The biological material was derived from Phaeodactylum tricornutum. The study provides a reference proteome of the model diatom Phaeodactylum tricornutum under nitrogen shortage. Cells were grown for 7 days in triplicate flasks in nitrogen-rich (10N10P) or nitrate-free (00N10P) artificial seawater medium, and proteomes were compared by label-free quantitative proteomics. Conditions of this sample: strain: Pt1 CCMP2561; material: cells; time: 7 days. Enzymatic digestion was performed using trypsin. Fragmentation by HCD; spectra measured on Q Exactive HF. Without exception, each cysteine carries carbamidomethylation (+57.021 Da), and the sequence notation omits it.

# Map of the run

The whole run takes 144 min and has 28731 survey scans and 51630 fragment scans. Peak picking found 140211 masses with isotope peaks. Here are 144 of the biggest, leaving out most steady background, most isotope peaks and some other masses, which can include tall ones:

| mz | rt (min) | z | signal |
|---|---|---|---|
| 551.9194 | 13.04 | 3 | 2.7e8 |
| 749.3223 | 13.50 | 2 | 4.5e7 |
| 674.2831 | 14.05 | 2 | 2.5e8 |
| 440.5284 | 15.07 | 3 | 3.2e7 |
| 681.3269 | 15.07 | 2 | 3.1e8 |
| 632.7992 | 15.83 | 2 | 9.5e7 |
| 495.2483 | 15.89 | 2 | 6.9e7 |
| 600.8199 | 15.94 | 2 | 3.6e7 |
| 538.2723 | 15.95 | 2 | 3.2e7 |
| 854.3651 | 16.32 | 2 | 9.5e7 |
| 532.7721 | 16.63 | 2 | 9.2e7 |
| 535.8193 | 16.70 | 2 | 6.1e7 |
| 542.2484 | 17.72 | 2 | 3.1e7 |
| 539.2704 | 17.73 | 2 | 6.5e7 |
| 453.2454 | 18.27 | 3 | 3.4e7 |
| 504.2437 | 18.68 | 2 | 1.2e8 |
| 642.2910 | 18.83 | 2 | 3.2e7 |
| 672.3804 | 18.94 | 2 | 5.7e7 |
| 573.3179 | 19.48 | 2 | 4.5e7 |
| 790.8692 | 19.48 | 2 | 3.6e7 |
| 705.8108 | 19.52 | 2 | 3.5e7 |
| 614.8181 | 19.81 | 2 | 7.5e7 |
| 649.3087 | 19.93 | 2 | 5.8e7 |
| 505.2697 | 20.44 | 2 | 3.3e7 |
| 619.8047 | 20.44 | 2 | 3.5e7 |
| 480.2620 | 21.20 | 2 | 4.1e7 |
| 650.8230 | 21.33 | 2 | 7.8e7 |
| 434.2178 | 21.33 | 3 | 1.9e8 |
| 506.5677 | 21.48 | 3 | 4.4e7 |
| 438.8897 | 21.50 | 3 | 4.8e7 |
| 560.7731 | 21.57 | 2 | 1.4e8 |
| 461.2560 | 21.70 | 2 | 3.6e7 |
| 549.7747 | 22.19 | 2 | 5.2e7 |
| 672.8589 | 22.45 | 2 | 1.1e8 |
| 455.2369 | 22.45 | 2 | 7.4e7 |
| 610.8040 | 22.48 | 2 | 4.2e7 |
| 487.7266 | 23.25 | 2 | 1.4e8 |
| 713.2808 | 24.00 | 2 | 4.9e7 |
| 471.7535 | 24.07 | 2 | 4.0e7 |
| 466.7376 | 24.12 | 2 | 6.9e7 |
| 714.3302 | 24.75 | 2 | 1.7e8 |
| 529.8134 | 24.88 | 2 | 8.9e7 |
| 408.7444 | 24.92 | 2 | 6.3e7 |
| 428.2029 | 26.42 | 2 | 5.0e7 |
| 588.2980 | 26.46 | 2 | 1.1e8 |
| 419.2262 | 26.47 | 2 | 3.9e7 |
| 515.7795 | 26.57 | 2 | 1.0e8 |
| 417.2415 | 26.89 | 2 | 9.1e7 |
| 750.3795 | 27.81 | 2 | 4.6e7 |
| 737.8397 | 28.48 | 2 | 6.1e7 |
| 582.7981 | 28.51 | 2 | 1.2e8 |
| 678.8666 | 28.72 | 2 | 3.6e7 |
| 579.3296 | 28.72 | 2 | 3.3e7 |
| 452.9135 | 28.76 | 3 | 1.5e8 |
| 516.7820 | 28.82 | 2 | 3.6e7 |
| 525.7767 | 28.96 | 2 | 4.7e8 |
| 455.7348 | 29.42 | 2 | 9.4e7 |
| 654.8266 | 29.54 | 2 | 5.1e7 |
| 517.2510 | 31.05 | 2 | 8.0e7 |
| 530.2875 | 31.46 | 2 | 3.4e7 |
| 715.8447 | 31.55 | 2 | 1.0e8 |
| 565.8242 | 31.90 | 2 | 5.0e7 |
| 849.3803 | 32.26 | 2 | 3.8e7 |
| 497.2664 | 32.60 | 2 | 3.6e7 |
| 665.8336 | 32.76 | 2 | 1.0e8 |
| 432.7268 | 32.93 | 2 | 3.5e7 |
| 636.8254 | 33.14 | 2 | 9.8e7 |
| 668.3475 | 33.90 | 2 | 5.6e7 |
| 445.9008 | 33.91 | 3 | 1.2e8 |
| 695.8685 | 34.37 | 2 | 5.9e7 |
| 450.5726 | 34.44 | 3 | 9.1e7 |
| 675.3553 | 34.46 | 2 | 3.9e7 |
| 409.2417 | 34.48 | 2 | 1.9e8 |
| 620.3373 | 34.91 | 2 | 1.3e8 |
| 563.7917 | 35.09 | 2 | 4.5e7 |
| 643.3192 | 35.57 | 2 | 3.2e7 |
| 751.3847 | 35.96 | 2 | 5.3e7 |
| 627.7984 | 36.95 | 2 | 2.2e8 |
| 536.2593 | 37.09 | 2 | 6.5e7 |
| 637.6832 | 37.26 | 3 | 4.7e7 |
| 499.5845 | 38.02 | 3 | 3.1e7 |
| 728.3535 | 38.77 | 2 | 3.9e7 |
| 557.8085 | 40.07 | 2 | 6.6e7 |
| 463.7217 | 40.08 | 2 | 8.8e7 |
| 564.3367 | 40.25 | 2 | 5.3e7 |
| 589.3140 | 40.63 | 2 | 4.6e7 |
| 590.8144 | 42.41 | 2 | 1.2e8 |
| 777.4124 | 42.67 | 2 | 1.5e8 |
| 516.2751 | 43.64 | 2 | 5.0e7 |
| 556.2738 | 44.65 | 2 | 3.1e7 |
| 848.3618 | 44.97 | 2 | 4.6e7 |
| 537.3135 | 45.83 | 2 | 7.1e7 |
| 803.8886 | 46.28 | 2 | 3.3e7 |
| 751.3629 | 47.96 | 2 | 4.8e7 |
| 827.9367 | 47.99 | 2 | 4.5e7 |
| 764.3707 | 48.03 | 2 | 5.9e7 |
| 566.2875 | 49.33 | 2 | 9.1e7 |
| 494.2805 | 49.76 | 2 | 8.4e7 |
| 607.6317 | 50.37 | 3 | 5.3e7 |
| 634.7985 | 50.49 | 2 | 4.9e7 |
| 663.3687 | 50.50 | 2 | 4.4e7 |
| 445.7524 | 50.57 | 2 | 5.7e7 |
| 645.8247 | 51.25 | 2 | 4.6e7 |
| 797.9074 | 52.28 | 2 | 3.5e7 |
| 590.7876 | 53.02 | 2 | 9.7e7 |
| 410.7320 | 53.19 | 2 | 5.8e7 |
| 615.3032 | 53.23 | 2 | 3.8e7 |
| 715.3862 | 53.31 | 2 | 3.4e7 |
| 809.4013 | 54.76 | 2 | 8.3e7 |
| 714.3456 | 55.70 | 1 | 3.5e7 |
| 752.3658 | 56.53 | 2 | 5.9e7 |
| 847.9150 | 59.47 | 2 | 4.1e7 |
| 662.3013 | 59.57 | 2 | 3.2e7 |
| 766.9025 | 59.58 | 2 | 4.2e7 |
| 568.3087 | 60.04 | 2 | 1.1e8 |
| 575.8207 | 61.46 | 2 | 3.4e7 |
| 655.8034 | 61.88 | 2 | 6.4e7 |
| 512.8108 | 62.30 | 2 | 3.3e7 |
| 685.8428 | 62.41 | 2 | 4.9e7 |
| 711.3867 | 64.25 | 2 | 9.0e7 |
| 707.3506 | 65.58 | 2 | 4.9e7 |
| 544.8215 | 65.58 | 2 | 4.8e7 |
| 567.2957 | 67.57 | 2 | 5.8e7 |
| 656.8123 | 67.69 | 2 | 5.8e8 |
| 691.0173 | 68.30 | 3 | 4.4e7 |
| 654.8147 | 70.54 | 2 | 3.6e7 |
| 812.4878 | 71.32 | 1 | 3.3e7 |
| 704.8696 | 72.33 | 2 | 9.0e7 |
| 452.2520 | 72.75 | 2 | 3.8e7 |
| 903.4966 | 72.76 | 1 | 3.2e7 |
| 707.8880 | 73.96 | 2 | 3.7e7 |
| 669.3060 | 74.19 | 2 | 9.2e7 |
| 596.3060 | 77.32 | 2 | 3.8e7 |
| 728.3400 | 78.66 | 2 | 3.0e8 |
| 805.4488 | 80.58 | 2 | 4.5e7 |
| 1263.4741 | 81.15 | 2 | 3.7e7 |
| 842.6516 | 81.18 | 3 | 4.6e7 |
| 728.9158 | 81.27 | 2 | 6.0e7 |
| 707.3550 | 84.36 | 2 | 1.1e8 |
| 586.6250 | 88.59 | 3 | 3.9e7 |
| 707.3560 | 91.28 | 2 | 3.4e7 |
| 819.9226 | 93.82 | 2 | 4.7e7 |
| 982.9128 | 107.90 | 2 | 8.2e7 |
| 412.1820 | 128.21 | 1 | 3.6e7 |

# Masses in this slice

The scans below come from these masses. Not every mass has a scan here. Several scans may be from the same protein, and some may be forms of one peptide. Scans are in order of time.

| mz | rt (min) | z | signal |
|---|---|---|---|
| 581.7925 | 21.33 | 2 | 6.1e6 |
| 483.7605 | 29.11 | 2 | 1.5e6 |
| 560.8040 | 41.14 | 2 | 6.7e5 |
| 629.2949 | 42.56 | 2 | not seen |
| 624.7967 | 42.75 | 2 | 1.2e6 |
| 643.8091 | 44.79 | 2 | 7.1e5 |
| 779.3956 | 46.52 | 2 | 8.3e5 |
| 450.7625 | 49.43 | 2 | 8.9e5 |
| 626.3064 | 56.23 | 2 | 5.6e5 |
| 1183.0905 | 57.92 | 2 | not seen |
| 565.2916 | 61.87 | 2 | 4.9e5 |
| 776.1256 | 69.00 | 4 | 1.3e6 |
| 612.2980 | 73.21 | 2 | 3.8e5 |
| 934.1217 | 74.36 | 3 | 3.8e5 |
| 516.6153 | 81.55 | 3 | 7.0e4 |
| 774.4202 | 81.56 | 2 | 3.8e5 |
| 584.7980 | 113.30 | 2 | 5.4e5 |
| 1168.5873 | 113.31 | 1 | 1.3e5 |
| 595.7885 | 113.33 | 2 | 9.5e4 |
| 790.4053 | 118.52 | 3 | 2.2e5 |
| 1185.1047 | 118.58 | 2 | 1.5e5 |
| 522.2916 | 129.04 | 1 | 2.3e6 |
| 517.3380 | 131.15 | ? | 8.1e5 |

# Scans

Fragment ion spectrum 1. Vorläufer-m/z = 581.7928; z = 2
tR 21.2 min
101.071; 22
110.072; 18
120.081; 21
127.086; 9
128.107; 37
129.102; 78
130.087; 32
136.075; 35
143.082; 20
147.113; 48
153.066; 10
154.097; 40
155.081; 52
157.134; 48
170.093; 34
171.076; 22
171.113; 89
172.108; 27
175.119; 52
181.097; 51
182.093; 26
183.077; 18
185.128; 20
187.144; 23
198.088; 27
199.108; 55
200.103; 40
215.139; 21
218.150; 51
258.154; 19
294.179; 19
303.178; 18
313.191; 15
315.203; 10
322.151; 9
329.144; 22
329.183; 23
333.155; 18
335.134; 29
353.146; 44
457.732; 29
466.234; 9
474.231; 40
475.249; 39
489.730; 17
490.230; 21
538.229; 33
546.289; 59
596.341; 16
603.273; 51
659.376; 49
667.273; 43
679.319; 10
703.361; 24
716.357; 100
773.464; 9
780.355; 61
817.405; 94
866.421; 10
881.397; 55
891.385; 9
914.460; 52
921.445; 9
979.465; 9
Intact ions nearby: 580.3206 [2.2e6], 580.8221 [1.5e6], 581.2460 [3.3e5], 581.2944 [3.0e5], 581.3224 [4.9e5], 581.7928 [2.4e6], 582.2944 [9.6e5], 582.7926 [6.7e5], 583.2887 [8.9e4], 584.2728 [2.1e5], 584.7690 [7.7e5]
Likeliest peptide: LAPTLESEM[Oxidation]R, probability 99%
Protein: Uncharacterized protein (PTTT1_LOCUS2848, A0A8J9SDP8)
Peak identities:
101.071; 22 = ?
110.072; 18 = ?
120.081; 21 = ?
127.086; 9 = ?
128.107; 37 = ?
129.102; 78 = ?
130.087; 32 = ?
136.075; 35 = ?
143.082; 20 = ?
147.113; 48 = ?
153.066; 10 = ?
154.097; 40 = ?
155.081; 52 = ?
157.134; 48 = a2+
170.093; 34 = ?
171.076; 22 = ?
171.113; 89 = ?
172.108; 27 = ?
175.119; 52 = y1+
181.097; 51 = ?
182.093; 26 = ?
183.077; 18 = ?
185.128; 20 = b2+
187.144; 23 = ?
198.088; 27 = ?
199.108; 55 = ?
200.103; 40 = ?
215.139; 21 = ?
218.150; 51 = ?
258.154; 19 = y2-CH4SO+
294.179; 19 = ?
303.178; 18 = ?
313.191; 15 = ?
315.203; 10 = ?
322.151; 9 = y2+
329.144; 22 = ?
329.183; 23 = ?
333.155; 18 = ?
335.134; 29 = ?
353.146; 44 = ?
457.732; 29 = y8-CH4SO++
466.234; 9 = ?
474.231; 40 = y4-CH4SO+
475.249; 39 = ?
489.730; 17 = y8++
490.230; 21 = ?
538.229; 33 = y4+
546.289; 59 = ?
596.341; 16 = ?
603.273; 51 = y5-CH4SO+
659.376; 49 = ?
667.273; 43 = y5+
679.319; 10 = ?
703.361; 24 = ?
716.357; 100 = y6-CH4SO+
773.464; 9 = ?
780.355; 61 = y6+
817.405; 94 = y7-CH4SO+
866.421; 10 = ?
881.397; 55 = y7+
891.385; 9 = ?
914.460; 52 = y8-CH4SO+
921.445; 9 = ?
979.465; 9 = ?

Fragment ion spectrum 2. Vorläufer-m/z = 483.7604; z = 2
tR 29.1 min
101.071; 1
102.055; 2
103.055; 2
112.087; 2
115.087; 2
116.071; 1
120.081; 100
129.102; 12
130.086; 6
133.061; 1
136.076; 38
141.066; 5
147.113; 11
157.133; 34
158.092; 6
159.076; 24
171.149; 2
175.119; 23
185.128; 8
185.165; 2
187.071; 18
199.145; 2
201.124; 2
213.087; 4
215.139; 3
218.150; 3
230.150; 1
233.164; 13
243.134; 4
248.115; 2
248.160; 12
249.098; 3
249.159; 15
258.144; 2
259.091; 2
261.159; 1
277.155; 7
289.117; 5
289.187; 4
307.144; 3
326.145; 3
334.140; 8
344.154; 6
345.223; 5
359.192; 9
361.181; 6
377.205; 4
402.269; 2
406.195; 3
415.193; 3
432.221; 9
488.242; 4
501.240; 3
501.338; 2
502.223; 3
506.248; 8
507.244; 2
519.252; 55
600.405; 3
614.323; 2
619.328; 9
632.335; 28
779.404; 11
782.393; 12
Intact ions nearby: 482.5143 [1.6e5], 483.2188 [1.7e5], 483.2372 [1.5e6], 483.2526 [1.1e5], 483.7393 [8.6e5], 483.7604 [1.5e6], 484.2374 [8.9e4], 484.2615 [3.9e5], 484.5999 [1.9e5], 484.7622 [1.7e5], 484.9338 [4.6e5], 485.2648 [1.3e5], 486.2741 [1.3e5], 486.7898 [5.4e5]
Likeliest peptide: ALYLEETK, probability 99%
Protein: Eukaryotic translation initiation factor 3 subunit B (PHATRDRAFT_26975, B7FXH3)
Peak identities:
101.071; 1 = ?
102.055; 2 = immonium E
103.055; 2 = ?
112.087; 2 = ?
115.087; 2 = ?
116.071; 1 = ?
120.081; 100 = ?
129.102; 12 = y1-H2O+
130.086; 6 = y1-NH3+
133.061; 1 = ?
136.076; 38 = immonium Y
141.066; 5 = ?
147.113; 11 = y1+
157.133; 34 = a2+
158.092; 6 = ?
159.076; 24 = ?
171.149; 2 = ?
175.119; 23 = ?
185.128; 8 = b2+
185.165; 2 = ?
187.071; 18 = ?
199.145; 2 = ?
201.124; 2 = ?
213.087; 4 = ?
215.139; 3 = ?
218.150; 3 = ?
230.150; 1 = y2-H2O+
233.164; 13 = ?
243.134; 4 = ?
248.115; 2 = ?
248.160; 12 = y2+
249.098; 3 = ?
249.159; 15 = ?
258.144; 2 = ?
259.091; 2 = ?
261.159; 1 = ?
277.155; 7 = ?
289.117; 5 = ?
289.187; 4 = ?
307.144; 3 = ?
326.145; 3 = ?
334.140; 8 = ?
344.154; 6 = ?
345.223; 5 = ?
359.192; 9 = y3-H2O+
361.181; 6 = ?
377.205; 4 = y3+
402.269; 2 = ?
406.195; 3 = int(YLE)
415.193; 3 = ?
432.221; 9 = ?
488.242; 4 = ?
501.240; 3 = ?
501.338; 2 = ?
502.223; 3 = ?
506.248; 8 = y4+
507.244; 2 = ?
519.252; 55 = ?
600.405; 3 = ?
614.323; 2 = ?
619.328; 9 = y5+
632.335; 28 = ?
779.404; 11 = ?
782.393; 12 = y6+

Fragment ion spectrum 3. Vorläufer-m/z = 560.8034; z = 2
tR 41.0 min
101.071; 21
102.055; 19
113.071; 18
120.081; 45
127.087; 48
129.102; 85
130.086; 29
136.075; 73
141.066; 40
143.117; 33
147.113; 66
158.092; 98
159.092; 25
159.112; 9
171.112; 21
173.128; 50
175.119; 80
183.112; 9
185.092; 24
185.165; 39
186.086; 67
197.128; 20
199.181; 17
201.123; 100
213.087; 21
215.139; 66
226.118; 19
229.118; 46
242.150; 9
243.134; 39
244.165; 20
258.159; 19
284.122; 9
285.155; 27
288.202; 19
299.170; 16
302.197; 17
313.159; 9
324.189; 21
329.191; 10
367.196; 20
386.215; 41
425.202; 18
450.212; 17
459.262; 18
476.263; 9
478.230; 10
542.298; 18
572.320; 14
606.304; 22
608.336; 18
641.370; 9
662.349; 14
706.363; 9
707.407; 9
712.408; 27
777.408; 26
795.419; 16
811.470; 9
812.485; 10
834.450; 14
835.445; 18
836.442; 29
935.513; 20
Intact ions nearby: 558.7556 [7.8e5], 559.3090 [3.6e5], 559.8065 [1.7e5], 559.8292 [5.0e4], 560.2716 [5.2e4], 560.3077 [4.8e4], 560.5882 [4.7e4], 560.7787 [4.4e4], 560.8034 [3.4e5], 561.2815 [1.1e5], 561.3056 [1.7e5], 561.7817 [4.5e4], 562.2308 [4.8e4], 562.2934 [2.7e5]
Likeliest peptide: NAVEVLQGYK, probability 99%
Protein: Eukaryotic translation initiation factor 3 subunit B (PHATRDRAFT_26975, B7FXH3)
Peak identities:
101.071; 21 = immonium Q
102.055; 19 = immonium E
113.071; 18 = ?
120.081; 45 = ?
127.087; 48 = ?
129.102; 85 = y1-H2O+
130.086; 29 = y1-NH3+
136.075; 73 = immonium Y
141.066; 40 = ?
143.117; 33 = ?
147.113; 66 = y1+
158.092; 98 = a2+
159.092; 25 = ?
159.112; 9 = ?
171.112; 21 = ?
173.128; 50 = ?
175.119; 80 = ?
183.112; 9 = ?
185.092; 24 = ?
185.165; 39 = ?
186.086; 67 = b2+
197.128; 20 = ?
199.181; 17 = ?
201.123; 100 = ?
213.087; 21 = ?
215.139; 66 = ?
226.118; 19 = ?
229.118; 46 = ?
242.150; 9 = ?
243.134; 39 = ?
244.165; 20 = ?
258.159; 19 = ?
284.122; 9 = ?
285.155; 27 = b3+
288.202; 19 = ?
299.170; 16 = int(LQG)
302.197; 17 = ?
313.159; 9 = ?
324.189; 21 = ?
329.191; 10 = ?
367.196; 20 = y3+
386.215; 41 = ?
425.202; 18 = ?
450.212; 17 = ?
459.262; 18 = y8-H2O++
476.263; 9 = ?
478.230; 10 = y4-NH3+
542.298; 18 = ?
572.320; 14 = ?
606.304; 22 = ?
608.336; 18 = y5+
641.370; 9 = ?
662.349; 14 = ?
706.363; 9 = ?
707.407; 9 = y6+
712.408; 27 = ?
777.408; 26 = ?
795.419; 16 = ?
811.470; 9 = ?
812.485; 10 = ?
834.450; 14 = ?
835.445; 18 = ?
836.442; 29 = y7+
935.513; 20 = y8+

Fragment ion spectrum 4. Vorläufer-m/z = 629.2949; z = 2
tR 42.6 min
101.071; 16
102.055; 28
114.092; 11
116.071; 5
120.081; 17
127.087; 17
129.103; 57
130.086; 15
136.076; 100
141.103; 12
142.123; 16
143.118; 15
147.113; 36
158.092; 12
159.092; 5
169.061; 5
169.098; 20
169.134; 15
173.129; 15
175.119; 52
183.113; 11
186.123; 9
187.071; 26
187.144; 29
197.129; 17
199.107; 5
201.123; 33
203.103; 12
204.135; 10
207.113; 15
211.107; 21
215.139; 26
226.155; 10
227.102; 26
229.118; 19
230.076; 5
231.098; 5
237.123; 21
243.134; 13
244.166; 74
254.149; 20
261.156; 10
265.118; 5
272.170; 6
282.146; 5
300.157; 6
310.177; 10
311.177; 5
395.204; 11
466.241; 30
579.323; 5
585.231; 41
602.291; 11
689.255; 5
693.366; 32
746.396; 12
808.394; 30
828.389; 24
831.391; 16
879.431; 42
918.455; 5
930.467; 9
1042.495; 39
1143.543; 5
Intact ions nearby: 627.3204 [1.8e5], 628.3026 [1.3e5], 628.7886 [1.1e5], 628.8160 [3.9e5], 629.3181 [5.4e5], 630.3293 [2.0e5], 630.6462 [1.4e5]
Likeliest peptide: EGIEPEWGDPK as its M+1 isotope, probability 99%
Protein: Eukaryotic translation initiation factor 4E (PHATRDRAFT_44459, B7FU68)
Peak identities:
101.071; 16 = ?
102.055; 28 = a1+
114.092; 11 = ?
116.071; 5 = ?
120.081; 17 = ?
127.087; 17 = ?
129.103; 57 = y1-H2O+
130.086; 15 = y1-NH3+
136.076; 100 = ?
141.103; 12 = ?
142.123; 16 = ?
143.118; 15 = ?
147.113; 36 = y1+
158.092; 12 = ?
159.092; 5 = immonium W
169.061; 5 = b2-H2O+
169.098; 20 = ?
169.134; 15 = ?
173.129; 15 = ?
175.119; 52 = ?
183.113; 11 = ?
186.123; 9 = ?
187.071; 26 = b2+
187.144; 29 = ?
197.129; 17 = ?
199.107; 5 = ?
201.123; 33 = ?
203.103; 12 = ?
204.135; 10 = ?
207.113; 15 = ?
211.107; 21 = ?
215.139; 26 = ?
226.155; 10 = y2-H2O+
227.102; 26 = ?
229.118; 19 = ?
230.076; 5 = ?
231.098; 5 = ?
237.123; 21 = ?
243.134; 13 = ?
244.166; 74 = y2+
254.149; 20 = ?
261.156; 10 = ?
265.118; 5 = ?
272.170; 6 = ?
282.146; 5 = b3-H2O+
300.157; 6 = b3+
310.177; 10 = ?
311.177; 5 = ?
395.204; 11 = ?
466.241; 30 = ?
579.323; 5 = ?
585.231; 41 = ?
602.291; 11 = y5+
689.255; 5 = ?
693.366; 32 = ?
746.396; 12 = ?
808.394; 30 = ?
828.389; 24 = y7+
831.391; 16 = ?
879.431; 42 = ?
918.455; 5 = ?
930.467; 9 = ?
1042.495; 39 = ?
1143.543; 5 = ?

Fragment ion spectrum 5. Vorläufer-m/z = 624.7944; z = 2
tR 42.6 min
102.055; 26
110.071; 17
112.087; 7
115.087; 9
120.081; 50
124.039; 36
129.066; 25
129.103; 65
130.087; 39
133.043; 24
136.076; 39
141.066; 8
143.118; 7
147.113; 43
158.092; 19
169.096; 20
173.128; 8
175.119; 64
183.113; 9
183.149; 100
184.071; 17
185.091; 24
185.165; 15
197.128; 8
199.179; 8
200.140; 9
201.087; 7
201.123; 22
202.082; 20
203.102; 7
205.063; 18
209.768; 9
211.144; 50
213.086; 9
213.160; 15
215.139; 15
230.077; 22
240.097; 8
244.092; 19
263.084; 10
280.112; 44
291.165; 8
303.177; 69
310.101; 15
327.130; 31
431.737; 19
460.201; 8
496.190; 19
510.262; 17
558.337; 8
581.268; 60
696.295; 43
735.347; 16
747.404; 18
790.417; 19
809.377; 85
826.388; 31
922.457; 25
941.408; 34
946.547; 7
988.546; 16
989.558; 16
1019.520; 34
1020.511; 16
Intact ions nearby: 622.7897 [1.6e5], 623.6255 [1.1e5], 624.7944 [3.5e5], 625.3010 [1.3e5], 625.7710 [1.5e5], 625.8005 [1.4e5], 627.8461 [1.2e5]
Likeliest peptide: NDPILDYDGAR, probability 99%
Protein: Eukaryotic translation initiation factor 3 subunit B (PHATRDRAFT_26975, B7FXH3)
Peak identities:
102.055; 26 = ?
110.071; 17 = ?
112.087; 7 = immonium R-NH3
115.087; 9 = ?
120.081; 50 = ?
124.039; 36 = ?
129.066; 25 = ?
129.103; 65 = ?
130.087; 39 = ?
133.043; 24 = ?
136.076; 39 = immonium Y
141.066; 8 = ?
143.118; 7 = ?
147.113; 43 = ?
158.092; 19 = y1-NH3+
169.096; 20 = ?
173.128; 8 = ?
175.119; 64 = y1+
183.113; 9 = ?
183.149; 100 = ?
184.071; 17 = ?
185.091; 24 = ?
185.165; 15 = ?
197.128; 8 = ?
199.179; 8 = ?
200.140; 9 = ?
201.087; 7 = ?
201.123; 22 = ?
202.082; 20 = a2+
203.102; 7 = ?
205.063; 18 = ?
209.768; 9 = ?
211.144; 50 = ?
213.086; 9 = ?
213.160; 15 = ?
215.139; 15 = ?
230.077; 22 = b2+
240.097; 8 = ?
244.092; 19 = int(DGA)
263.084; 10 = ?
280.112; 44 = ?
291.165; 8 = ?
303.177; 69 = y3+
310.101; 15 = b3-NH3+
327.130; 31 = b3+
431.737; 19 = ?
460.201; 8 = ?
496.190; 19 = ?
510.262; 17 = y9++
558.337; 8 = ?
581.268; 60 = y5+
696.295; 43 = y6+
735.347; 16 = ?
747.404; 18 = ?
790.417; 19 = ?
809.377; 85 = y7+
826.388; 31 = ?
922.457; 25 = y8+
941.408; 34 = ?
946.547; 7 = ?
988.546; 16 = ?
989.558; 16 = ?
1019.520; 34 = y9+
1020.511; 16 = ?

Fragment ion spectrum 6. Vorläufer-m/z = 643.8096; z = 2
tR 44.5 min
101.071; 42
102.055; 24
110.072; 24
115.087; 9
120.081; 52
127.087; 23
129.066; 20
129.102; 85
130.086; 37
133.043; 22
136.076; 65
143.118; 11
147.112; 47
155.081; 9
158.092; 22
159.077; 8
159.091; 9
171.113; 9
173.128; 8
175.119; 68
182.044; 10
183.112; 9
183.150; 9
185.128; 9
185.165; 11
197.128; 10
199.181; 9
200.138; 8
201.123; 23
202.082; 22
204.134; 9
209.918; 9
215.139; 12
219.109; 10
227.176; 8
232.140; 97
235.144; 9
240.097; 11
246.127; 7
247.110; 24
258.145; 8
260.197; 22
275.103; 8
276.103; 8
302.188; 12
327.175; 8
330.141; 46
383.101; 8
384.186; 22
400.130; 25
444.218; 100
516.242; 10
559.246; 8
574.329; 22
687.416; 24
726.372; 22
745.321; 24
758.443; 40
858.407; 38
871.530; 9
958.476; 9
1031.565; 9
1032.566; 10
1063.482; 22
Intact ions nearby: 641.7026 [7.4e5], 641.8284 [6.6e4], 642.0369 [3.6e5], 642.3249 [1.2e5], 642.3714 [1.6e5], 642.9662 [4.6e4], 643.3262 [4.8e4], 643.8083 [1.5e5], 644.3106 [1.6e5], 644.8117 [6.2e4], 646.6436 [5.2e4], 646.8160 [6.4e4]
Likeliest peptide: SNQVIWDPDGR, probability 99%
Protein: Eukaryotic translation initiation factor 3 subunit B (PHATRDRAFT_26975, B7FXH3)
Peak identities:
101.071; 42 = immonium Q
102.055; 24 = ?
110.072; 24 = ?
115.087; 9 = ?
120.081; 52 = ?
127.087; 23 = ?
129.066; 20 = ?
129.102; 85 = ?
130.086; 37 = ?
133.043; 22 = ?
136.076; 65 = ?
143.118; 11 = ?
147.112; 47 = ?
155.081; 9 = ?
158.092; 22 = y1-NH3+
159.077; 8 = ?
159.091; 9 = immonium W
171.113; 9 = ?
173.128; 8 = ?
175.119; 68 = y1+
182.044; 10 = ?
183.112; 9 = ?
183.150; 9 = ?
185.128; 9 = ?
185.165; 11 = ?
197.128; 10 = ?
199.181; 9 = ?
200.138; 8 = ?
201.123; 23 = ?
202.082; 22 = b2+
204.134; 9 = ?
209.918; 9 = ?
215.139; 12 = ?
219.109; 10 = ?
227.176; 8 = ?
232.140; 97 = y2+
235.144; 9 = ?
240.097; 11 = ?
246.127; 7 = ?
247.110; 24 = ?
258.145; 8 = ?
260.197; 22 = ?
275.103; 8 = ?
276.103; 8 = ?
302.188; 12 = ?
327.175; 8 = ?
330.141; 46 = b3+
383.101; 8 = ?
384.186; 22 = ?
400.130; 25 = ?
444.218; 100 = y4+
516.242; 10 = ?
559.246; 8 = y5+
574.329; 22 = ?
687.416; 24 = ?
726.372; 22 = ?
745.321; 24 = y6+
758.443; 40 = ?
858.407; 38 = y7+
871.530; 9 = ?
958.476; 9 = ?
1031.565; 9 = ?
1032.566; 10 = ?
1063.482; 22 = ?

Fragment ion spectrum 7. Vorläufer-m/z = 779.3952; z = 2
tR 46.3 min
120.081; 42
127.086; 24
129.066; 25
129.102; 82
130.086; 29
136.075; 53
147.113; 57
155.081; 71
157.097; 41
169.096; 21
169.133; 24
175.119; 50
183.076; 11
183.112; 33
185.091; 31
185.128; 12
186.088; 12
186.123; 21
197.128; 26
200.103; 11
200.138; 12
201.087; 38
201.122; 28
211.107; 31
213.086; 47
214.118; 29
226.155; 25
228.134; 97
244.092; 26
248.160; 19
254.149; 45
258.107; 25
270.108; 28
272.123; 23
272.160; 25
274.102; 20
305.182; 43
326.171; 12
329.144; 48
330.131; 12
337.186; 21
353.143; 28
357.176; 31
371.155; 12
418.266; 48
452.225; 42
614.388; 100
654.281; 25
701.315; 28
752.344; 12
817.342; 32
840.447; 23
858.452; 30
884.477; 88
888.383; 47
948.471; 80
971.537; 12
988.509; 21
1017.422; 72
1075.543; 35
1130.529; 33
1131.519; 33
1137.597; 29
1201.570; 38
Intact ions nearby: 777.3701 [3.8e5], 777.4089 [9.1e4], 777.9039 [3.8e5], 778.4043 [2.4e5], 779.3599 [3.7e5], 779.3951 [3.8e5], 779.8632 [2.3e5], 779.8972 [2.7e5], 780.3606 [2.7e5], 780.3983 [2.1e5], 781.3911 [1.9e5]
Likeliest peptide: LNEPGVPVEM[Oxidation]LDTK, probability 90%
Protein: Eukaryotic translation initiation factor 3 subunit B (PHATRDRAFT_26975, B7FXH3)
Peak identities:
120.081; 42 = ?
127.086; 24 = ?
129.066; 25 = ?
129.102; 82 = y1-H2O+
130.086; 29 = y1-NH3+
136.075; 53 = ?
147.113; 57 = y1+
155.081; 71 = ?
157.097; 41 = ?
169.096; 21 = ?
169.133; 24 = ?
175.119; 50 = ?
183.076; 11 = ?
183.112; 33 = ?
185.091; 31 = ?
185.128; 12 = ?
186.088; 12 = ?
186.123; 21 = ?
197.128; 26 = ?
200.103; 11 = ?
200.138; 12 = a2+
201.087; 38 = ?
201.122; 28 = ?
211.107; 31 = b2-NH3+
213.086; 47 = ?
214.118; 29 = ?
226.155; 25 = ?
228.134; 97 = b2+
244.092; 26 = ?
248.160; 19 = y2+
254.149; 45 = ?
258.107; 25 = ?
270.108; 28 = ?
272.123; 23 = ?
272.160; 25 = ?
274.102; 20 = ?
305.182; 43 = ?
326.171; 12 = ?
329.144; 48 = ?
330.131; 12 = ?
337.186; 21 = ?
353.143; 28 = ?
357.176; 31 = b3+
371.155; 12 = ?
418.266; 48 = ?
452.225; 42 = ?
614.388; 100 = ?
654.281; 25 = ?
701.315; 28 = ?
752.344; 12 = y6+
817.342; 32 = ?
840.447; 23 = ?
858.452; 30 = ?
884.477; 88 = y8-CH4SO+
888.383; 47 = ?
948.471; 80 = y8+
971.537; 12 = ?
988.509; 21 = ?
1017.422; 72 = ?
1075.543; 35 = ?
1130.529; 33 = ?
1131.519; 33 = ?
1137.597; 29 = ?
1201.570; 38 = ?

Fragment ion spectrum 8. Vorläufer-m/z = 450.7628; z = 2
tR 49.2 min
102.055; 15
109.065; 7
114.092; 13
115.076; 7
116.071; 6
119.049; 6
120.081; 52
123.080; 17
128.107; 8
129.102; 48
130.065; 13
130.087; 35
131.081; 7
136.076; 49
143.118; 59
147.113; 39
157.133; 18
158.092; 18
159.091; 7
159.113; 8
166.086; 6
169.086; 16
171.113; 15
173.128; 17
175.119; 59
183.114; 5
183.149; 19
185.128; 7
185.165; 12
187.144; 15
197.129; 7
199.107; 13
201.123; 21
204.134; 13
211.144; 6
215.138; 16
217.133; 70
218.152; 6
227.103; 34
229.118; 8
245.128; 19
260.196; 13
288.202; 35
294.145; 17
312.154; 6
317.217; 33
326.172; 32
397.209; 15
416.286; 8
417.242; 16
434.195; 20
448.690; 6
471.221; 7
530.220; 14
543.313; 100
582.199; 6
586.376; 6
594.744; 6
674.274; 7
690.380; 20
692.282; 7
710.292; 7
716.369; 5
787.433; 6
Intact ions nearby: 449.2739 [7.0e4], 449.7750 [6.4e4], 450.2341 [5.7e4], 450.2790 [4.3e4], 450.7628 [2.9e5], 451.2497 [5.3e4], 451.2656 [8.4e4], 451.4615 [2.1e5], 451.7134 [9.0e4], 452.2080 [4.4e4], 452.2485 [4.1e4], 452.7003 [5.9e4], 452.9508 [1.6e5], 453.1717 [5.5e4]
Likeliest peptide: LPFPEVAK, probability 99%
Protein: DUF2470 domain-containing protein (PTTT1_LOCUS13247, A0A8J9X1S9)
Peak identities:
102.055; 15 = immonium E
109.065; 7 = ?
114.092; 13 = ?
115.076; 7 = ?
116.071; 6 = ?
119.049; 6 = ?
120.081; 52 = immonium F
123.080; 17 = ?
128.107; 8 = ?
129.102; 48 = y1-H2O+
130.065; 13 = ?
130.087; 35 = y1-NH3+
131.081; 7 = ?
136.076; 49 = ?
143.118; 59 = ?
147.113; 39 = y1+
157.133; 18 = ?
158.092; 18 = ?
159.091; 7 = ?
159.113; 8 = ?
166.086; 6 = ?
169.086; 16 = ?
171.113; 15 = ?
173.128; 17 = ?
175.119; 59 = ?
183.114; 5 = ?
183.149; 19 = a2+
185.128; 7 = ?
185.165; 12 = ?
187.144; 15 = ?
197.129; 7 = ?
199.107; 13 = ?
201.123; 21 = y2-NH3+
204.134; 13 = ?
211.144; 6 = b2+
215.138; 16 = ?
217.133; 70 = ?
218.152; 6 = y2+
227.103; 34 = ?
229.118; 8 = ?
245.128; 19 = ?
260.196; 13 = ?
288.202; 35 = ?
294.145; 17 = ?
312.154; 6 = ?
317.217; 33 = y3+
326.172; 32 = int(PEV)
397.209; 15 = int(PEVA)
416.286; 8 = ?
417.242; 16 = ?
434.195; 20 = ?
448.690; 6 = ?
471.221; 7 = int(PFPE)
530.220; 14 = ?
543.313; 100 = y5+
582.199; 6 = ?
586.376; 6 = ?
594.744; 6 = ?
674.274; 7 = ?
690.380; 20 = y6+
692.282; 7 = ?
710.292; 7 = ?
716.369; 5 = ?
787.433; 6 = y7+

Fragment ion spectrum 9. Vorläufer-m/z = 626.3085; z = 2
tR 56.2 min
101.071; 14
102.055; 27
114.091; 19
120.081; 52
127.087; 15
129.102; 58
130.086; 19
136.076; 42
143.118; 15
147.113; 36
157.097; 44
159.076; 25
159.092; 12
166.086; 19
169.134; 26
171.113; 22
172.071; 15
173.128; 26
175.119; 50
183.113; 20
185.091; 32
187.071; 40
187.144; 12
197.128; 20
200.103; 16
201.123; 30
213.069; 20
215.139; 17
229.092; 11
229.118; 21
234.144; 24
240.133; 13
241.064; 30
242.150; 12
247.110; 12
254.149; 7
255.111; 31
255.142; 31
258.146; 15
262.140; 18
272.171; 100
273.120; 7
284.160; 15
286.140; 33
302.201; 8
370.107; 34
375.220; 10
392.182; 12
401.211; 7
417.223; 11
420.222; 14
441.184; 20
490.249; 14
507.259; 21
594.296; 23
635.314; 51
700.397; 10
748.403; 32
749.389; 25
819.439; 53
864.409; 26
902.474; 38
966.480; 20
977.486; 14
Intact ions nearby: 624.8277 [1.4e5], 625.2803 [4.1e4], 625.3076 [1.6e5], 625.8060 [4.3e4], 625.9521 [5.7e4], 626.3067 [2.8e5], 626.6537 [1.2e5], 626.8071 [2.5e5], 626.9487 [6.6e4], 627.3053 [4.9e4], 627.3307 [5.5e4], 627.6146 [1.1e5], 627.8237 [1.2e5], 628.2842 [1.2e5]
Likeliest peptide: DAVM[Oxidation]ALSFEPR, probability 99%
Protein: Eukaryotic translation initiation factor 3 subunit B (PHATRDRAFT_26975, B7FXH3)
Peak identities:
101.071; 14 = ?
102.055; 27 = immonium E
114.091; 19 = ?
120.081; 52 = immonium F
127.087; 15 = ?
129.102; 58 = ?
130.086; 19 = ?
136.076; 42 = ?
143.118; 15 = ?
147.113; 36 = ?
157.097; 44 = ?
159.076; 25 = a2+
159.092; 12 = ?
166.086; 19 = ?
169.134; 26 = ?
171.113; 22 = ?
172.071; 15 = ?
173.128; 26 = ?
175.119; 50 = y1+
183.113; 20 = ?
185.091; 32 = ?
187.071; 40 = b2+
187.144; 12 = ?
197.128; 20 = ?
200.103; 16 = ?
201.123; 30 = ?
213.069; 20 = ?
215.139; 17 = ?
229.092; 11 = ?
229.118; 21 = ?
234.144; 24 = ?
240.133; 13 = ?
241.064; 30 = ?
242.150; 12 = ?
247.110; 12 = ?
254.149; 7 = ?
255.111; 31 = ?
255.142; 31 = y2-NH3+
258.146; 15 = a3+
262.140; 18 = ?
272.171; 100 = y2+
273.120; 7 = ?
284.160; 15 = ?
286.140; 33 = b3+
302.201; 8 = ?
370.107; 34 = ?
375.220; 10 = ?
392.182; 12 = ?
401.211; 7 = y3+
417.223; 11 = ?
420.222; 14 = ?
441.184; 20 = ?
490.249; 14 = ?
507.259; 21 = ?
594.296; 23 = ?
635.314; 51 = y5+
700.397; 10 = ?
748.403; 32 = y6+
749.389; 25 = ?
819.439; 53 = y7+
864.409; 26 = ?
902.474; 38 = y8-CH4SO+
966.480; 20 = y8+
977.486; 14 = ?

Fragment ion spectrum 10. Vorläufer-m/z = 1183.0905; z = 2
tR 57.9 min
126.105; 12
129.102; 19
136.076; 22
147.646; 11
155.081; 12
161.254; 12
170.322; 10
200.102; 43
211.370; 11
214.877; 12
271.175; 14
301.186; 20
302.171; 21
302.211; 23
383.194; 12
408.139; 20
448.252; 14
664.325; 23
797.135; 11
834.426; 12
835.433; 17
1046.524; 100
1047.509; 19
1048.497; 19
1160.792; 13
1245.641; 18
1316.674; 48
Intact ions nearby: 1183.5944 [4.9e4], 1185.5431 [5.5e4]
Likeliest peptide: AGAVTQDEYLAAKPDAVSEFGPK as its M+1 isotope, probability 90%
Protein: DUF2470 domain-containing protein (PTTT1_LOCUS13247, A0A8J9X1S9)
Peak identities:
126.105; 12 = ?
129.102; 19 = y1-H2O+
136.076; 22 = immonium Y
147.646; 11 = ?
155.081; 12 = int(GP)
161.254; 12 = ?
170.322; 10 = ?
200.102; 43 = b3+
211.370; 11 = ?
214.877; 12 = ?
271.175; 14 = int(AAK)
301.186; 20 = y3+
302.171; 21 = ?
302.211; 23 = ?
383.194; 12 = int(PDAV)
408.139; 20 = int(DEY)
448.252; 14 = y4+
664.325; 23 = y6+
797.135; 11 = ?
834.426; 12 = y8+
835.433; 17 = y8+ 13C
1046.524; 100 = y10+
1047.509; 19 = ?
1048.497; 19 = b10+
1160.792; 13 = ?
1245.641; 18 = y12+
1316.674; 48 = y13+

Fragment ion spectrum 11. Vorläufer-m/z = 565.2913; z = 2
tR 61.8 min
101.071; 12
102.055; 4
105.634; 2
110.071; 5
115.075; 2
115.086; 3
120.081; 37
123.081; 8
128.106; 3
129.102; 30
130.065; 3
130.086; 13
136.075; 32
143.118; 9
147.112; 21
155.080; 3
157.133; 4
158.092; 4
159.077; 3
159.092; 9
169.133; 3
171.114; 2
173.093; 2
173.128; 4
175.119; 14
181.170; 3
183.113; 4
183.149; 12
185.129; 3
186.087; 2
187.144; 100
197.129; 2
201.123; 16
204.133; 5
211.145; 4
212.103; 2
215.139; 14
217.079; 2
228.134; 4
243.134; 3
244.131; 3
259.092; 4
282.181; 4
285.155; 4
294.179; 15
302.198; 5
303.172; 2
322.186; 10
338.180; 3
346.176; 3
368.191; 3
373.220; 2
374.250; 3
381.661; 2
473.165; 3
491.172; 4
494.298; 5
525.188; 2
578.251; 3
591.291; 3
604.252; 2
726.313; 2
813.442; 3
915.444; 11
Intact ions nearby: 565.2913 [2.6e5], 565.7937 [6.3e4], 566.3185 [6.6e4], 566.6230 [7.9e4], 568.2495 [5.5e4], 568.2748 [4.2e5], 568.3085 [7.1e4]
Likeliest peptide: TIEEYSLFK, probability 90%
Protein: Eukaryotic translation initiation factor 4E (PHATRDRAFT_44459, B7FU68)
Peak identities:
101.071; 12 = ?
102.055; 4 = immonium E
105.634; 2 = ?
110.071; 5 = ?
115.075; 2 = ?
115.086; 3 = ?
120.081; 37 = immonium F
123.081; 8 = ?
128.106; 3 = ?
129.102; 30 = y1-H2O+
130.065; 3 = ?
130.086; 13 = y1-NH3+
136.075; 32 = immonium Y
143.118; 9 = ?
147.112; 21 = y1+
155.080; 3 = ?
157.133; 4 = ?
158.092; 4 = ?
159.077; 3 = ?
159.092; 9 = ?
169.133; 3 = ?
171.114; 2 = ?
173.093; 2 = ?
173.128; 4 = int(SL-CO)
175.119; 14 = ?
181.170; 3 = ?
183.113; 4 = int(SL-H2O)
183.149; 12 = ?
185.129; 3 = ?
186.087; 2 = ?
187.144; 100 = a2+
197.129; 2 = b2-H2O+
201.123; 16 = int(SL)
204.133; 5 = ?
211.145; 4 = ?
212.103; 2 = ?
215.139; 14 = b2+
217.079; 2 = ?
228.134; 4 = ?
243.134; 3 = int(IE)
244.131; 3 = ?
259.092; 4 = int(EE)
282.181; 4 = ?
285.155; 4 = ?
294.179; 15 = y2+
302.198; 5 = ?
303.172; 2 = ?
322.186; 10 = ?
338.180; 3 = ?
346.176; 3 = ?
368.191; 3 = ?
373.220; 2 = ?
374.250; 3 = ?
381.661; 2 = ?
473.165; 3 = ?
491.172; 4 = ?
494.298; 5 = y4+
525.188; 2 = ?
578.251; 3 = ?
591.291; 3 = ?
604.252; 2 = ?
726.313; 2 = ?
813.442; 3 = ?
915.444; 11 = y7+

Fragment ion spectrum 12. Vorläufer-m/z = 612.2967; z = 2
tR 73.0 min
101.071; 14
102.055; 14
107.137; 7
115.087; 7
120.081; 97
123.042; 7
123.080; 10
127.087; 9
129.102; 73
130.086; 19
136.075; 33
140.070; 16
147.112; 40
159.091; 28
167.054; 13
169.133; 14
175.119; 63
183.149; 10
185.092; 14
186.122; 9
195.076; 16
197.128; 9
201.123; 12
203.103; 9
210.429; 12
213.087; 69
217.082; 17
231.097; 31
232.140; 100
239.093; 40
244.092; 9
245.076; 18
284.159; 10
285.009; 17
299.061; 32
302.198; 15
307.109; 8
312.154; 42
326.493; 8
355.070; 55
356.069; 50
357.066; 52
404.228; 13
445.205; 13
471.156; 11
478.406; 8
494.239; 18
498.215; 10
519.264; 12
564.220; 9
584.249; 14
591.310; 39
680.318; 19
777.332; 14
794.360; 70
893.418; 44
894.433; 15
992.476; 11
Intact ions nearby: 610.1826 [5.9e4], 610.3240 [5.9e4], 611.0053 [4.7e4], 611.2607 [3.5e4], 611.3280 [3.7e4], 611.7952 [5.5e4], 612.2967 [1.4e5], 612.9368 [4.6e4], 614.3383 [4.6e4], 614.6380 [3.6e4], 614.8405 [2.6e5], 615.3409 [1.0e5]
Likeliest peptide: ETVVNWFDGR as its M+1 isotope, probability 99%
Protein: Eukaryotic translation initiation factor 3 subunit B (PHATRDRAFT_26975, B7FXH3)
Peak identities:
101.071; 14 = ?
102.055; 14 = a1+
107.137; 7 = ?
115.087; 7 = ?
120.081; 97 = immonium F
123.042; 7 = ?
123.080; 10 = ?
127.087; 9 = ?
129.102; 73 = ?
130.086; 19 = ?
136.075; 33 = ?
140.070; 16 = ?
147.112; 40 = ?
159.091; 28 = immonium W
167.054; 13 = ?
169.133; 14 = ?
175.119; 63 = y1+
183.149; 10 = ?
185.092; 14 = ?
186.122; 9 = ?
195.076; 16 = ?
197.128; 9 = ?
201.123; 12 = int(TV)
203.103; 9 = a2+
210.429; 12 = ?
213.087; 69 = b2-H2O+
217.082; 17 = ?
231.097; 31 = b2+
232.140; 100 = y2+
239.093; 40 = ?
244.092; 9 = ?
245.076; 18 = ?
284.159; 10 = ?
285.009; 17 = ?
299.061; 32 = ?
302.198; 15 = ?
307.109; 8 = ?
312.154; 42 = b3-H2O+
326.493; 8 = ?
355.070; 55 = ?
356.069; 50 = ?
357.066; 52 = ?
404.228; 13 = ?
445.205; 13 = ?
471.156; 11 = ?
478.406; 8 = ?
494.239; 18 = y4+
498.215; 10 = ?
519.264; 12 = ?
564.220; 9 = ?
584.249; 14 = ?
591.310; 39 = ?
680.318; 19 = y5+
777.332; 14 = y6-NH3+
794.360; 70 = y6+
893.418; 44 = y7+
894.433; 15 = ?
992.476; 11 = ?

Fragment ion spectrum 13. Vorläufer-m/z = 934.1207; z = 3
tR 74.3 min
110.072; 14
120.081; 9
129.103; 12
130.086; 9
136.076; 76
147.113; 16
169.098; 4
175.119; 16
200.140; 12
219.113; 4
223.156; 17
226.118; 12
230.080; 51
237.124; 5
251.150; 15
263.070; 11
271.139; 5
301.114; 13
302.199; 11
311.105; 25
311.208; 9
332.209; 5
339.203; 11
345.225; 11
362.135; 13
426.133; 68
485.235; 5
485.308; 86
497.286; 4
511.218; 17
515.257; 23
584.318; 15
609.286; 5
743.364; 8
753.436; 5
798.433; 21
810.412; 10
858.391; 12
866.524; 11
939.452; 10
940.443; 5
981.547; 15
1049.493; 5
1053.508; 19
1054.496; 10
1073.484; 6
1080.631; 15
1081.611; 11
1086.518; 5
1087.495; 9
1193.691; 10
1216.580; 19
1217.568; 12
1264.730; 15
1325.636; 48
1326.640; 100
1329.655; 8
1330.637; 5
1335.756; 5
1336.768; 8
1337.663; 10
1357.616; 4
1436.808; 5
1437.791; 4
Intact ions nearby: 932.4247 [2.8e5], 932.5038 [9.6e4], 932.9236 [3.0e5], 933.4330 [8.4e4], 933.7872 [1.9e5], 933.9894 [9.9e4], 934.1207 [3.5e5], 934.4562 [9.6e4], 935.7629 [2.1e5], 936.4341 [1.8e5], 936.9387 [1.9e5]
Likeliest peptide: HIVFSPEENYILTNNDDPTDPGAIK as its M+1 isotope, probability 98%
Protein: Eukaryotic translation initiation factor 3 subunit B (PHATRDRAFT_26975, B7FXH3)
Peak identities:
110.072; 14 = immonium H
120.081; 9 = immonium F
129.103; 12 = y1-H2O+
130.086; 9 = y1-NH3+
136.076; 76 = immonium Y
147.113; 16 = y1+
169.098; 4 = ?
175.119; 16 = ?
200.140; 12 = ?
219.113; 4 = ?
223.156; 17 = a2+
226.118; 12 = int(PGA)
230.080; 51 = ?
237.124; 5 = ?
251.150; 15 = b2+
263.070; 11 = ?
271.139; 5 = ?
301.114; 13 = ?
302.199; 11 = ?
311.105; 25 = ?
311.208; 9 = ?
332.209; 5 = b3-H2O+
339.203; 11 = int(PGAI)
345.225; 11 = ?
362.135; 13 = ?
426.133; 68 = ?
485.235; 5 = ?
485.308; 86 = y5+
497.286; 4 = b4+
511.218; 17 = ?
515.257; 23 = ?
584.318; 15 = b5+
609.286; 5 = ?
743.364; 8 = ?
753.436; 5 = ?
798.433; 21 = y8+
810.412; 10 = b7+
858.391; 12 = ?
866.524; 11 = ?
939.452; 10 = b8+
940.443; 5 = ?
981.547; 15 = ?
1049.493; 5 = ?
1053.508; 19 = b9+
1054.496; 10 = ?
1073.484; 6 = ?
1080.631; 15 = ?
1081.611; 11 = ?
1086.518; 5 = ?
1087.495; 9 = ?
1193.691; 10 = ?
1216.580; 19 = b10+
1217.568; 12 = ?
1264.730; 15 = ?
1325.636; 48 = ?
1326.640; 100 = ?
1329.655; 8 = b11+
1330.637; 5 = ?
1335.756; 5 = ?
1336.768; 8 = ?
1337.663; 10 = ?
1357.616; 4 = y13+
1436.808; 5 = ?
1437.791; 4 = ?

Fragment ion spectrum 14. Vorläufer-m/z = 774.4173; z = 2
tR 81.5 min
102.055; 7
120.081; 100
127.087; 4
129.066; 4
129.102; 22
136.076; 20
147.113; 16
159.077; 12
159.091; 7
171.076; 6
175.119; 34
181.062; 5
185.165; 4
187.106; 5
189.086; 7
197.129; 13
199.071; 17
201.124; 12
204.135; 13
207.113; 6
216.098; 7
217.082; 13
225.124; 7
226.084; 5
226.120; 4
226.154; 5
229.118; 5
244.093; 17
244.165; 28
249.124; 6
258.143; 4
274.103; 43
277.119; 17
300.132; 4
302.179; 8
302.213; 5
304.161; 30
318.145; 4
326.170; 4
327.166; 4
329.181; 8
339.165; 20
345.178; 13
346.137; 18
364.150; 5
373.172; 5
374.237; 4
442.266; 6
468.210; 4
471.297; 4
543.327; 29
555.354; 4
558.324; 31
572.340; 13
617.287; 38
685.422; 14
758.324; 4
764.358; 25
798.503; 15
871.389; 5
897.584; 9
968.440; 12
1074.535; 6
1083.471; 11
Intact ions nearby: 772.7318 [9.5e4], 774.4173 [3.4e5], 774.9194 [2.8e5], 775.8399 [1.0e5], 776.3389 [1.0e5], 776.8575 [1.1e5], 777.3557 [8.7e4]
Likeliest peptide: ESFESAVIITNLPK, probability 99%
Protein: Eukaryotic translation initiation factor 3 subunit B (PHATRDRAFT_26975, B7FXH3)
Peak identities:
102.055; 7 = a1+
120.081; 100 = immonium F
127.087; 4 = ?
129.066; 4 = ?
129.102; 22 = y1-H2O+
136.076; 20 = ?
147.113; 16 = y1+
159.077; 12 = ?
159.091; 7 = ?
171.076; 6 = ?
175.119; 34 = ?
181.062; 5 = ?
185.165; 4 = ?
187.106; 5 = ?
189.086; 7 = a2+
197.129; 13 = ?
199.071; 17 = b2-H2O+
201.124; 12 = ?
204.135; 13 = ?
207.113; 6 = ?
216.098; 7 = ?
217.082; 13 = b2+
225.124; 7 = ?
226.084; 5 = ?
226.120; 4 = ?
226.154; 5 = y2-H2O+
229.118; 5 = ?
244.093; 17 = ?
244.165; 28 = y2+
249.124; 6 = ?
258.143; 4 = int(SAV)
274.103; 43 = ?
277.119; 17 = ?
300.132; 4 = ?
302.179; 8 = ?
302.213; 5 = ?
304.161; 30 = ?
318.145; 4 = ?
326.170; 4 = ?
327.166; 4 = ?
329.181; 8 = int(ITN)
339.165; 20 = ?
345.178; 13 = ?
346.137; 18 = b3-H2O+
364.150; 5 = b3+
373.172; 5 = ?
374.237; 4 = ?
442.266; 6 = int(IITN)
468.210; 4 = ?
471.297; 4 = y4+
543.327; 29 = ?
555.354; 4 = ?
558.324; 31 = ?
572.340; 13 = y5+
617.287; 38 = ?
685.422; 14 = y6+
758.324; 4 = ?
764.358; 25 = ?
798.503; 15 = y7+
871.389; 5 = ?
897.584; 9 = y8+
968.440; 12 = ?
1074.535; 6 = ?
1083.471; 11 = ?

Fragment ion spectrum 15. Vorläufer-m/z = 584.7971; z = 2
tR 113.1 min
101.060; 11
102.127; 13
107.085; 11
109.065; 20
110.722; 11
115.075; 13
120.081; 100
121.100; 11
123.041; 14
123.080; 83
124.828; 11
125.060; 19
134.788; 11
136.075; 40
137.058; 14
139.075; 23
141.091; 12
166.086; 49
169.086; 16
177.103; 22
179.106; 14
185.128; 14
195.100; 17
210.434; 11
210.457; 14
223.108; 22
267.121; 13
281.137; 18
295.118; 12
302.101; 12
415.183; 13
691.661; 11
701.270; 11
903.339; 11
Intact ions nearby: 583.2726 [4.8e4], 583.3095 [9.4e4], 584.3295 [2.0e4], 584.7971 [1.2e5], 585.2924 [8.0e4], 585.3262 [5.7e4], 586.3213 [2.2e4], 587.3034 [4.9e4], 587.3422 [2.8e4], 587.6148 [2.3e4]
Likeliest peptide: ALYALDDALGF, probability 90%
Protein: Uncharacterized protein (PTTT1_LOCUS2848, A0A8J9SDP8)
Peak identities:
101.060; 11 = ?
102.127; 13 = ?
107.085; 11 = ?
109.065; 20 = ?
110.722; 11 = ?
115.075; 13 = ?
120.081; 100 = immonium F
121.100; 11 = ?
123.041; 14 = ?
123.080; 83 = ?
124.828; 11 = ?
125.060; 19 = ?
134.788; 11 = ?
136.075; 40 = immonium Y
137.058; 14 = ?
139.075; 23 = ?
141.091; 12 = ?
166.086; 49 = y1+
169.086; 16 = ?
177.103; 22 = ?
179.106; 14 = ?
185.128; 14 = b2+
195.100; 17 = ?
210.434; 11 = ?
210.457; 14 = ?
223.108; 22 = y2+
267.121; 13 = ?
281.137; 18 = ?
295.118; 12 = ?
302.101; 12 = ?
415.183; 13 = int(ALDD)
691.661; 11 = ?
701.270; 11 = ?
903.339; 11 = ?

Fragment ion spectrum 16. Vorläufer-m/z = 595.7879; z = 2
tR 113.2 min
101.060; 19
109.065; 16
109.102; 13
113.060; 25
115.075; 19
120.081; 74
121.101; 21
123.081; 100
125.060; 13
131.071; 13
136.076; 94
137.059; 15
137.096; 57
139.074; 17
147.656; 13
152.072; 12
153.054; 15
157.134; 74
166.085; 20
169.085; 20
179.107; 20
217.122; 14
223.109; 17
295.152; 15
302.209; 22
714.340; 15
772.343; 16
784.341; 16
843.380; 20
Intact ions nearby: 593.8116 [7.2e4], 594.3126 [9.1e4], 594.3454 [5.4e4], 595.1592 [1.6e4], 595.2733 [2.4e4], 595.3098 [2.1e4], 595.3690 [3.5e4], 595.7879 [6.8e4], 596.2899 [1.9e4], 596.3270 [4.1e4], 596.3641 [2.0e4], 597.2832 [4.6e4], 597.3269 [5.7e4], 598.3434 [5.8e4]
Likeliest peptide: ALYALDDALGF with a sodium ion in place of a proton (+21.982 Da); the site is not settled, probability 65%
Protein: Uncharacterized protein (PTTT1_LOCUS2848, A0A8J9SDP8), if the peptide is right
Peak identities:
101.060; 19 = ?
109.065; 16 = ?
109.102; 13 = ?
113.060; 25 = ?
115.075; 19 = ?
120.081; 74 = immonium F
121.101; 21 = ?
123.081; 100 = ?
125.060; 13 = ?
131.071; 13 = ?
136.076; 94 = immonium Y
137.059; 15 = ?
137.096; 57 = ?
139.074; 17 = ?
147.656; 13 = ?
152.072; 12 = ?
153.054; 15 = ?
157.134; 74 = a2+
166.085; 20 = y1+
169.085; 20 = ?
179.107; 20 = ?
217.122; 14 = ?
223.109; 17 = y2+
295.152; 15 = ?
302.209; 22 = ?
714.340; 15 = ?
772.343; 16 = y7+
784.341; 16 = b7+
843.380; 20 = y8+

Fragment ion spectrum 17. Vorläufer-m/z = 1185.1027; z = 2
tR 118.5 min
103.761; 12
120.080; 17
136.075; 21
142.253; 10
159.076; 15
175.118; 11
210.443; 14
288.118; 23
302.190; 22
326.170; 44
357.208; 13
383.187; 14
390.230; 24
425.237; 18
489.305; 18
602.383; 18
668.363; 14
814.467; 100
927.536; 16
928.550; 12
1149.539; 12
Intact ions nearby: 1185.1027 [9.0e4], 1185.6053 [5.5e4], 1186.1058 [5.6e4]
Likeliest peptide: TGELFGFQNYEGVIPDIVTAAK, probability 90%
Protein: Uncharacterized protein (PTTT1_LOCUS2848, A0A8J9SDP8)
Peak identities:
103.761; 12 = ?
120.080; 17 = immonium F
136.075; 21 = immonium Y
142.253; 10 = ?
159.076; 15 = b2+
175.118; 11 = ?
210.443; 14 = ?
288.118; 23 = b3+
302.190; 22 = ?
326.170; 44 = int(IPD)
357.208; 13 = ?
383.187; 14 = b4-H2O+
390.230; 24 = y4+
425.237; 18 = int(VIPD)
489.305; 18 = y5+
602.383; 18 = y6+
668.363; 14 = ?
814.467; 100 = y8+
927.536; 16 = y9+
928.550; 12 = ?
1149.539; 12 = ?

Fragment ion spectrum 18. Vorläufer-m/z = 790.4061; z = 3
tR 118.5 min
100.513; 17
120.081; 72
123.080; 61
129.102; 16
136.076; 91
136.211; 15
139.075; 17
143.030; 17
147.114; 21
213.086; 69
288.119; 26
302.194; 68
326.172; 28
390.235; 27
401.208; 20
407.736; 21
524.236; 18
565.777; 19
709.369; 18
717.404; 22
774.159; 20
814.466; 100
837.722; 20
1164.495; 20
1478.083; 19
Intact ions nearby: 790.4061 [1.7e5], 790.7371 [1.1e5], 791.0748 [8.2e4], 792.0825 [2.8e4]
The same neutral mass as scan 17, in a different charge state and at about the same time. Shared peaks include scan 17's b3+, y4+ and y8+.
Likeliest peptide: TGELFGFQNYEGVIPDIVTAAK, probability 90%
Protein: Uncharacterized protein (PTTT1_LOCUS2848, A0A8J9SDP8)
Peak identities:
100.513; 17 = ?
120.081; 72 = immonium F
123.080; 61 = ?
129.102; 16 = y1-H2O+
136.076; 91 = immonium Y
136.211; 15 = ?
139.075; 17 = ?
143.030; 17 = ?
147.114; 21 = y1+
213.086; 69 = int(PD)
288.119; 26 = b3+
302.194; 68 = ?
326.172; 28 = int(IPD)
390.235; 27 = y4+
401.208; 20 = ?
407.736; 21 = y8++
524.236; 18 = ?
565.777; 19 = ?
709.369; 18 = ?
717.404; 22 = ?
774.159; 20 = ?
814.466; 100 = y8+
837.722; 20 = ?
1164.495; 20 = ?
1478.083; 19 = ?

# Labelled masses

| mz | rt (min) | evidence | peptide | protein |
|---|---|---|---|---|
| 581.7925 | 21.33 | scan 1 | LAPTLESEM[Oxidation]R | Uncharacterized protein (A0A8J9SDP8) |
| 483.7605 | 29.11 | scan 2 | ALYLEETK | Eukaryotic translation initiation factor 3 subunit B (B7FXH3) |
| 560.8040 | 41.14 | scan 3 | NAVEVLQGYK | Eukaryotic translation initiation factor 3 subunit B (B7FXH3) |
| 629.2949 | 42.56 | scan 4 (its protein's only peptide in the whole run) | EGIEPEWGDPK as its M+1 isotope | Eukaryotic translation initiation factor 4E (B7FU68) (rests on one peptide) |
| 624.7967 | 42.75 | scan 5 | NDPILDYDGAR | Eukaryotic translation initiation factor 3 subunit B (B7FXH3) |
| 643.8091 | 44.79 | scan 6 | SNQVIWDPDGR | Eukaryotic translation initiation factor 3 subunit B (B7FXH3) |
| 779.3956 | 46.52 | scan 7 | LNEPGVPVEM[Oxidation]LDTK | Eukaryotic translation initiation factor 3 subunit B (B7FXH3) |
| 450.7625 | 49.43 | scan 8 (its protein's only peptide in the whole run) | LPFPEVAK | DUF2470 domain-containing protein (A0A8J9X1S9) (rests on one peptide) |
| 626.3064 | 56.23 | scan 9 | DAVM[Oxidation]ALSFEPR | Eukaryotic translation initiation factor 3 subunit B (B7FXH3) |
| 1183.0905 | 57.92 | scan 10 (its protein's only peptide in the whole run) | AGAVTQDEYLAAKPDAVSEFGPK as its M+1 isotope | DUF2470 domain-containing protein (A0A8J9X1S9) (rests on one peptide) |
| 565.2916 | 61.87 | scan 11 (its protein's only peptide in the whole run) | TIEEYSLFK | Eukaryotic translation initiation factor 4E (B7FU68) (rests on one peptide) |
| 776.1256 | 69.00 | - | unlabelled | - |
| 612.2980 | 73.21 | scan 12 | ETVVNWFDGR as its M+1 isotope | Eukaryotic translation initiation factor 3 subunit B (B7FXH3) |
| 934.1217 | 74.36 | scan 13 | HIVFSPEENYILTNNDDPTDPGAIK as its M+1 isotope | Eukaryotic translation initiation factor 3 subunit B (B7FXH3) |
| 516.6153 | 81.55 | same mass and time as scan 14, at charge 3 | ESFESAVIITNLPK | Eukaryotic translation initiation factor 3 subunit B (B7FXH3) |
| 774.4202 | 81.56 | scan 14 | ESFESAVIITNLPK | Eukaryotic translation initiation factor 3 subunit B (B7FXH3) |
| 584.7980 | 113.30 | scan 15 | ALYALDDALGF | Uncharacterized protein (A0A8J9SDP8) |
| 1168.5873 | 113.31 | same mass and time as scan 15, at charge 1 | ALYALDDALGF | Uncharacterized protein (A0A8J9SDP8) |
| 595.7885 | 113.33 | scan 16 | ALYALDDALGF + a sodium ion in place of a proton (+21.982 Da) (site open) (uncertain) | Uncharacterized protein (A0A8J9SDP8), if the peptide is right |
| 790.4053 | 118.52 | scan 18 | TGELFGFQNYEGVIPDIVTAAK | Uncharacterized protein (A0A8J9SDP8) |
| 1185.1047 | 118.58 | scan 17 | TGELFGFQNYEGVIPDIVTAAK | Uncharacterized protein (A0A8J9SDP8) |
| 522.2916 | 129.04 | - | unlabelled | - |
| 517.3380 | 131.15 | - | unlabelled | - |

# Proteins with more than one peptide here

- Scans 1, 15, 17 and 18: 3 peptides of Uncharacterized protein (PTTT1_LOCUS2848, A0A8J9SDP8). These scans cover residues 242-263, 325-334 and 420-430 of its 430 residues. Scan 16 may belong here too.
- Scans 2, 3, 5, 6, 7, 9, 12, 13 and 14: 9 peptides of Eukaryotic translation initiation factor 3 subunit B (PHATRDRAFT_26975, B7FXH3). These scans cover residues 38-51, 112-121, 181-201, 253-277, 426-450, 541-551 and 633-640 of its 701 residues.
- Scans 4 and 11: 2 peptides of Eukaryotic translation initiation factor 4E (PHATRDRAFT_44459, B7FU68). These scans cover residues 78-97 of its 203 residues.
- Scans 8 and 10: 2 peptides of DUF2470 domain-containing protein (PTTT1_LOCUS13247, A0A8J9X1S9). These scans cover residues 63-85 and 151-158 of its 174 residues.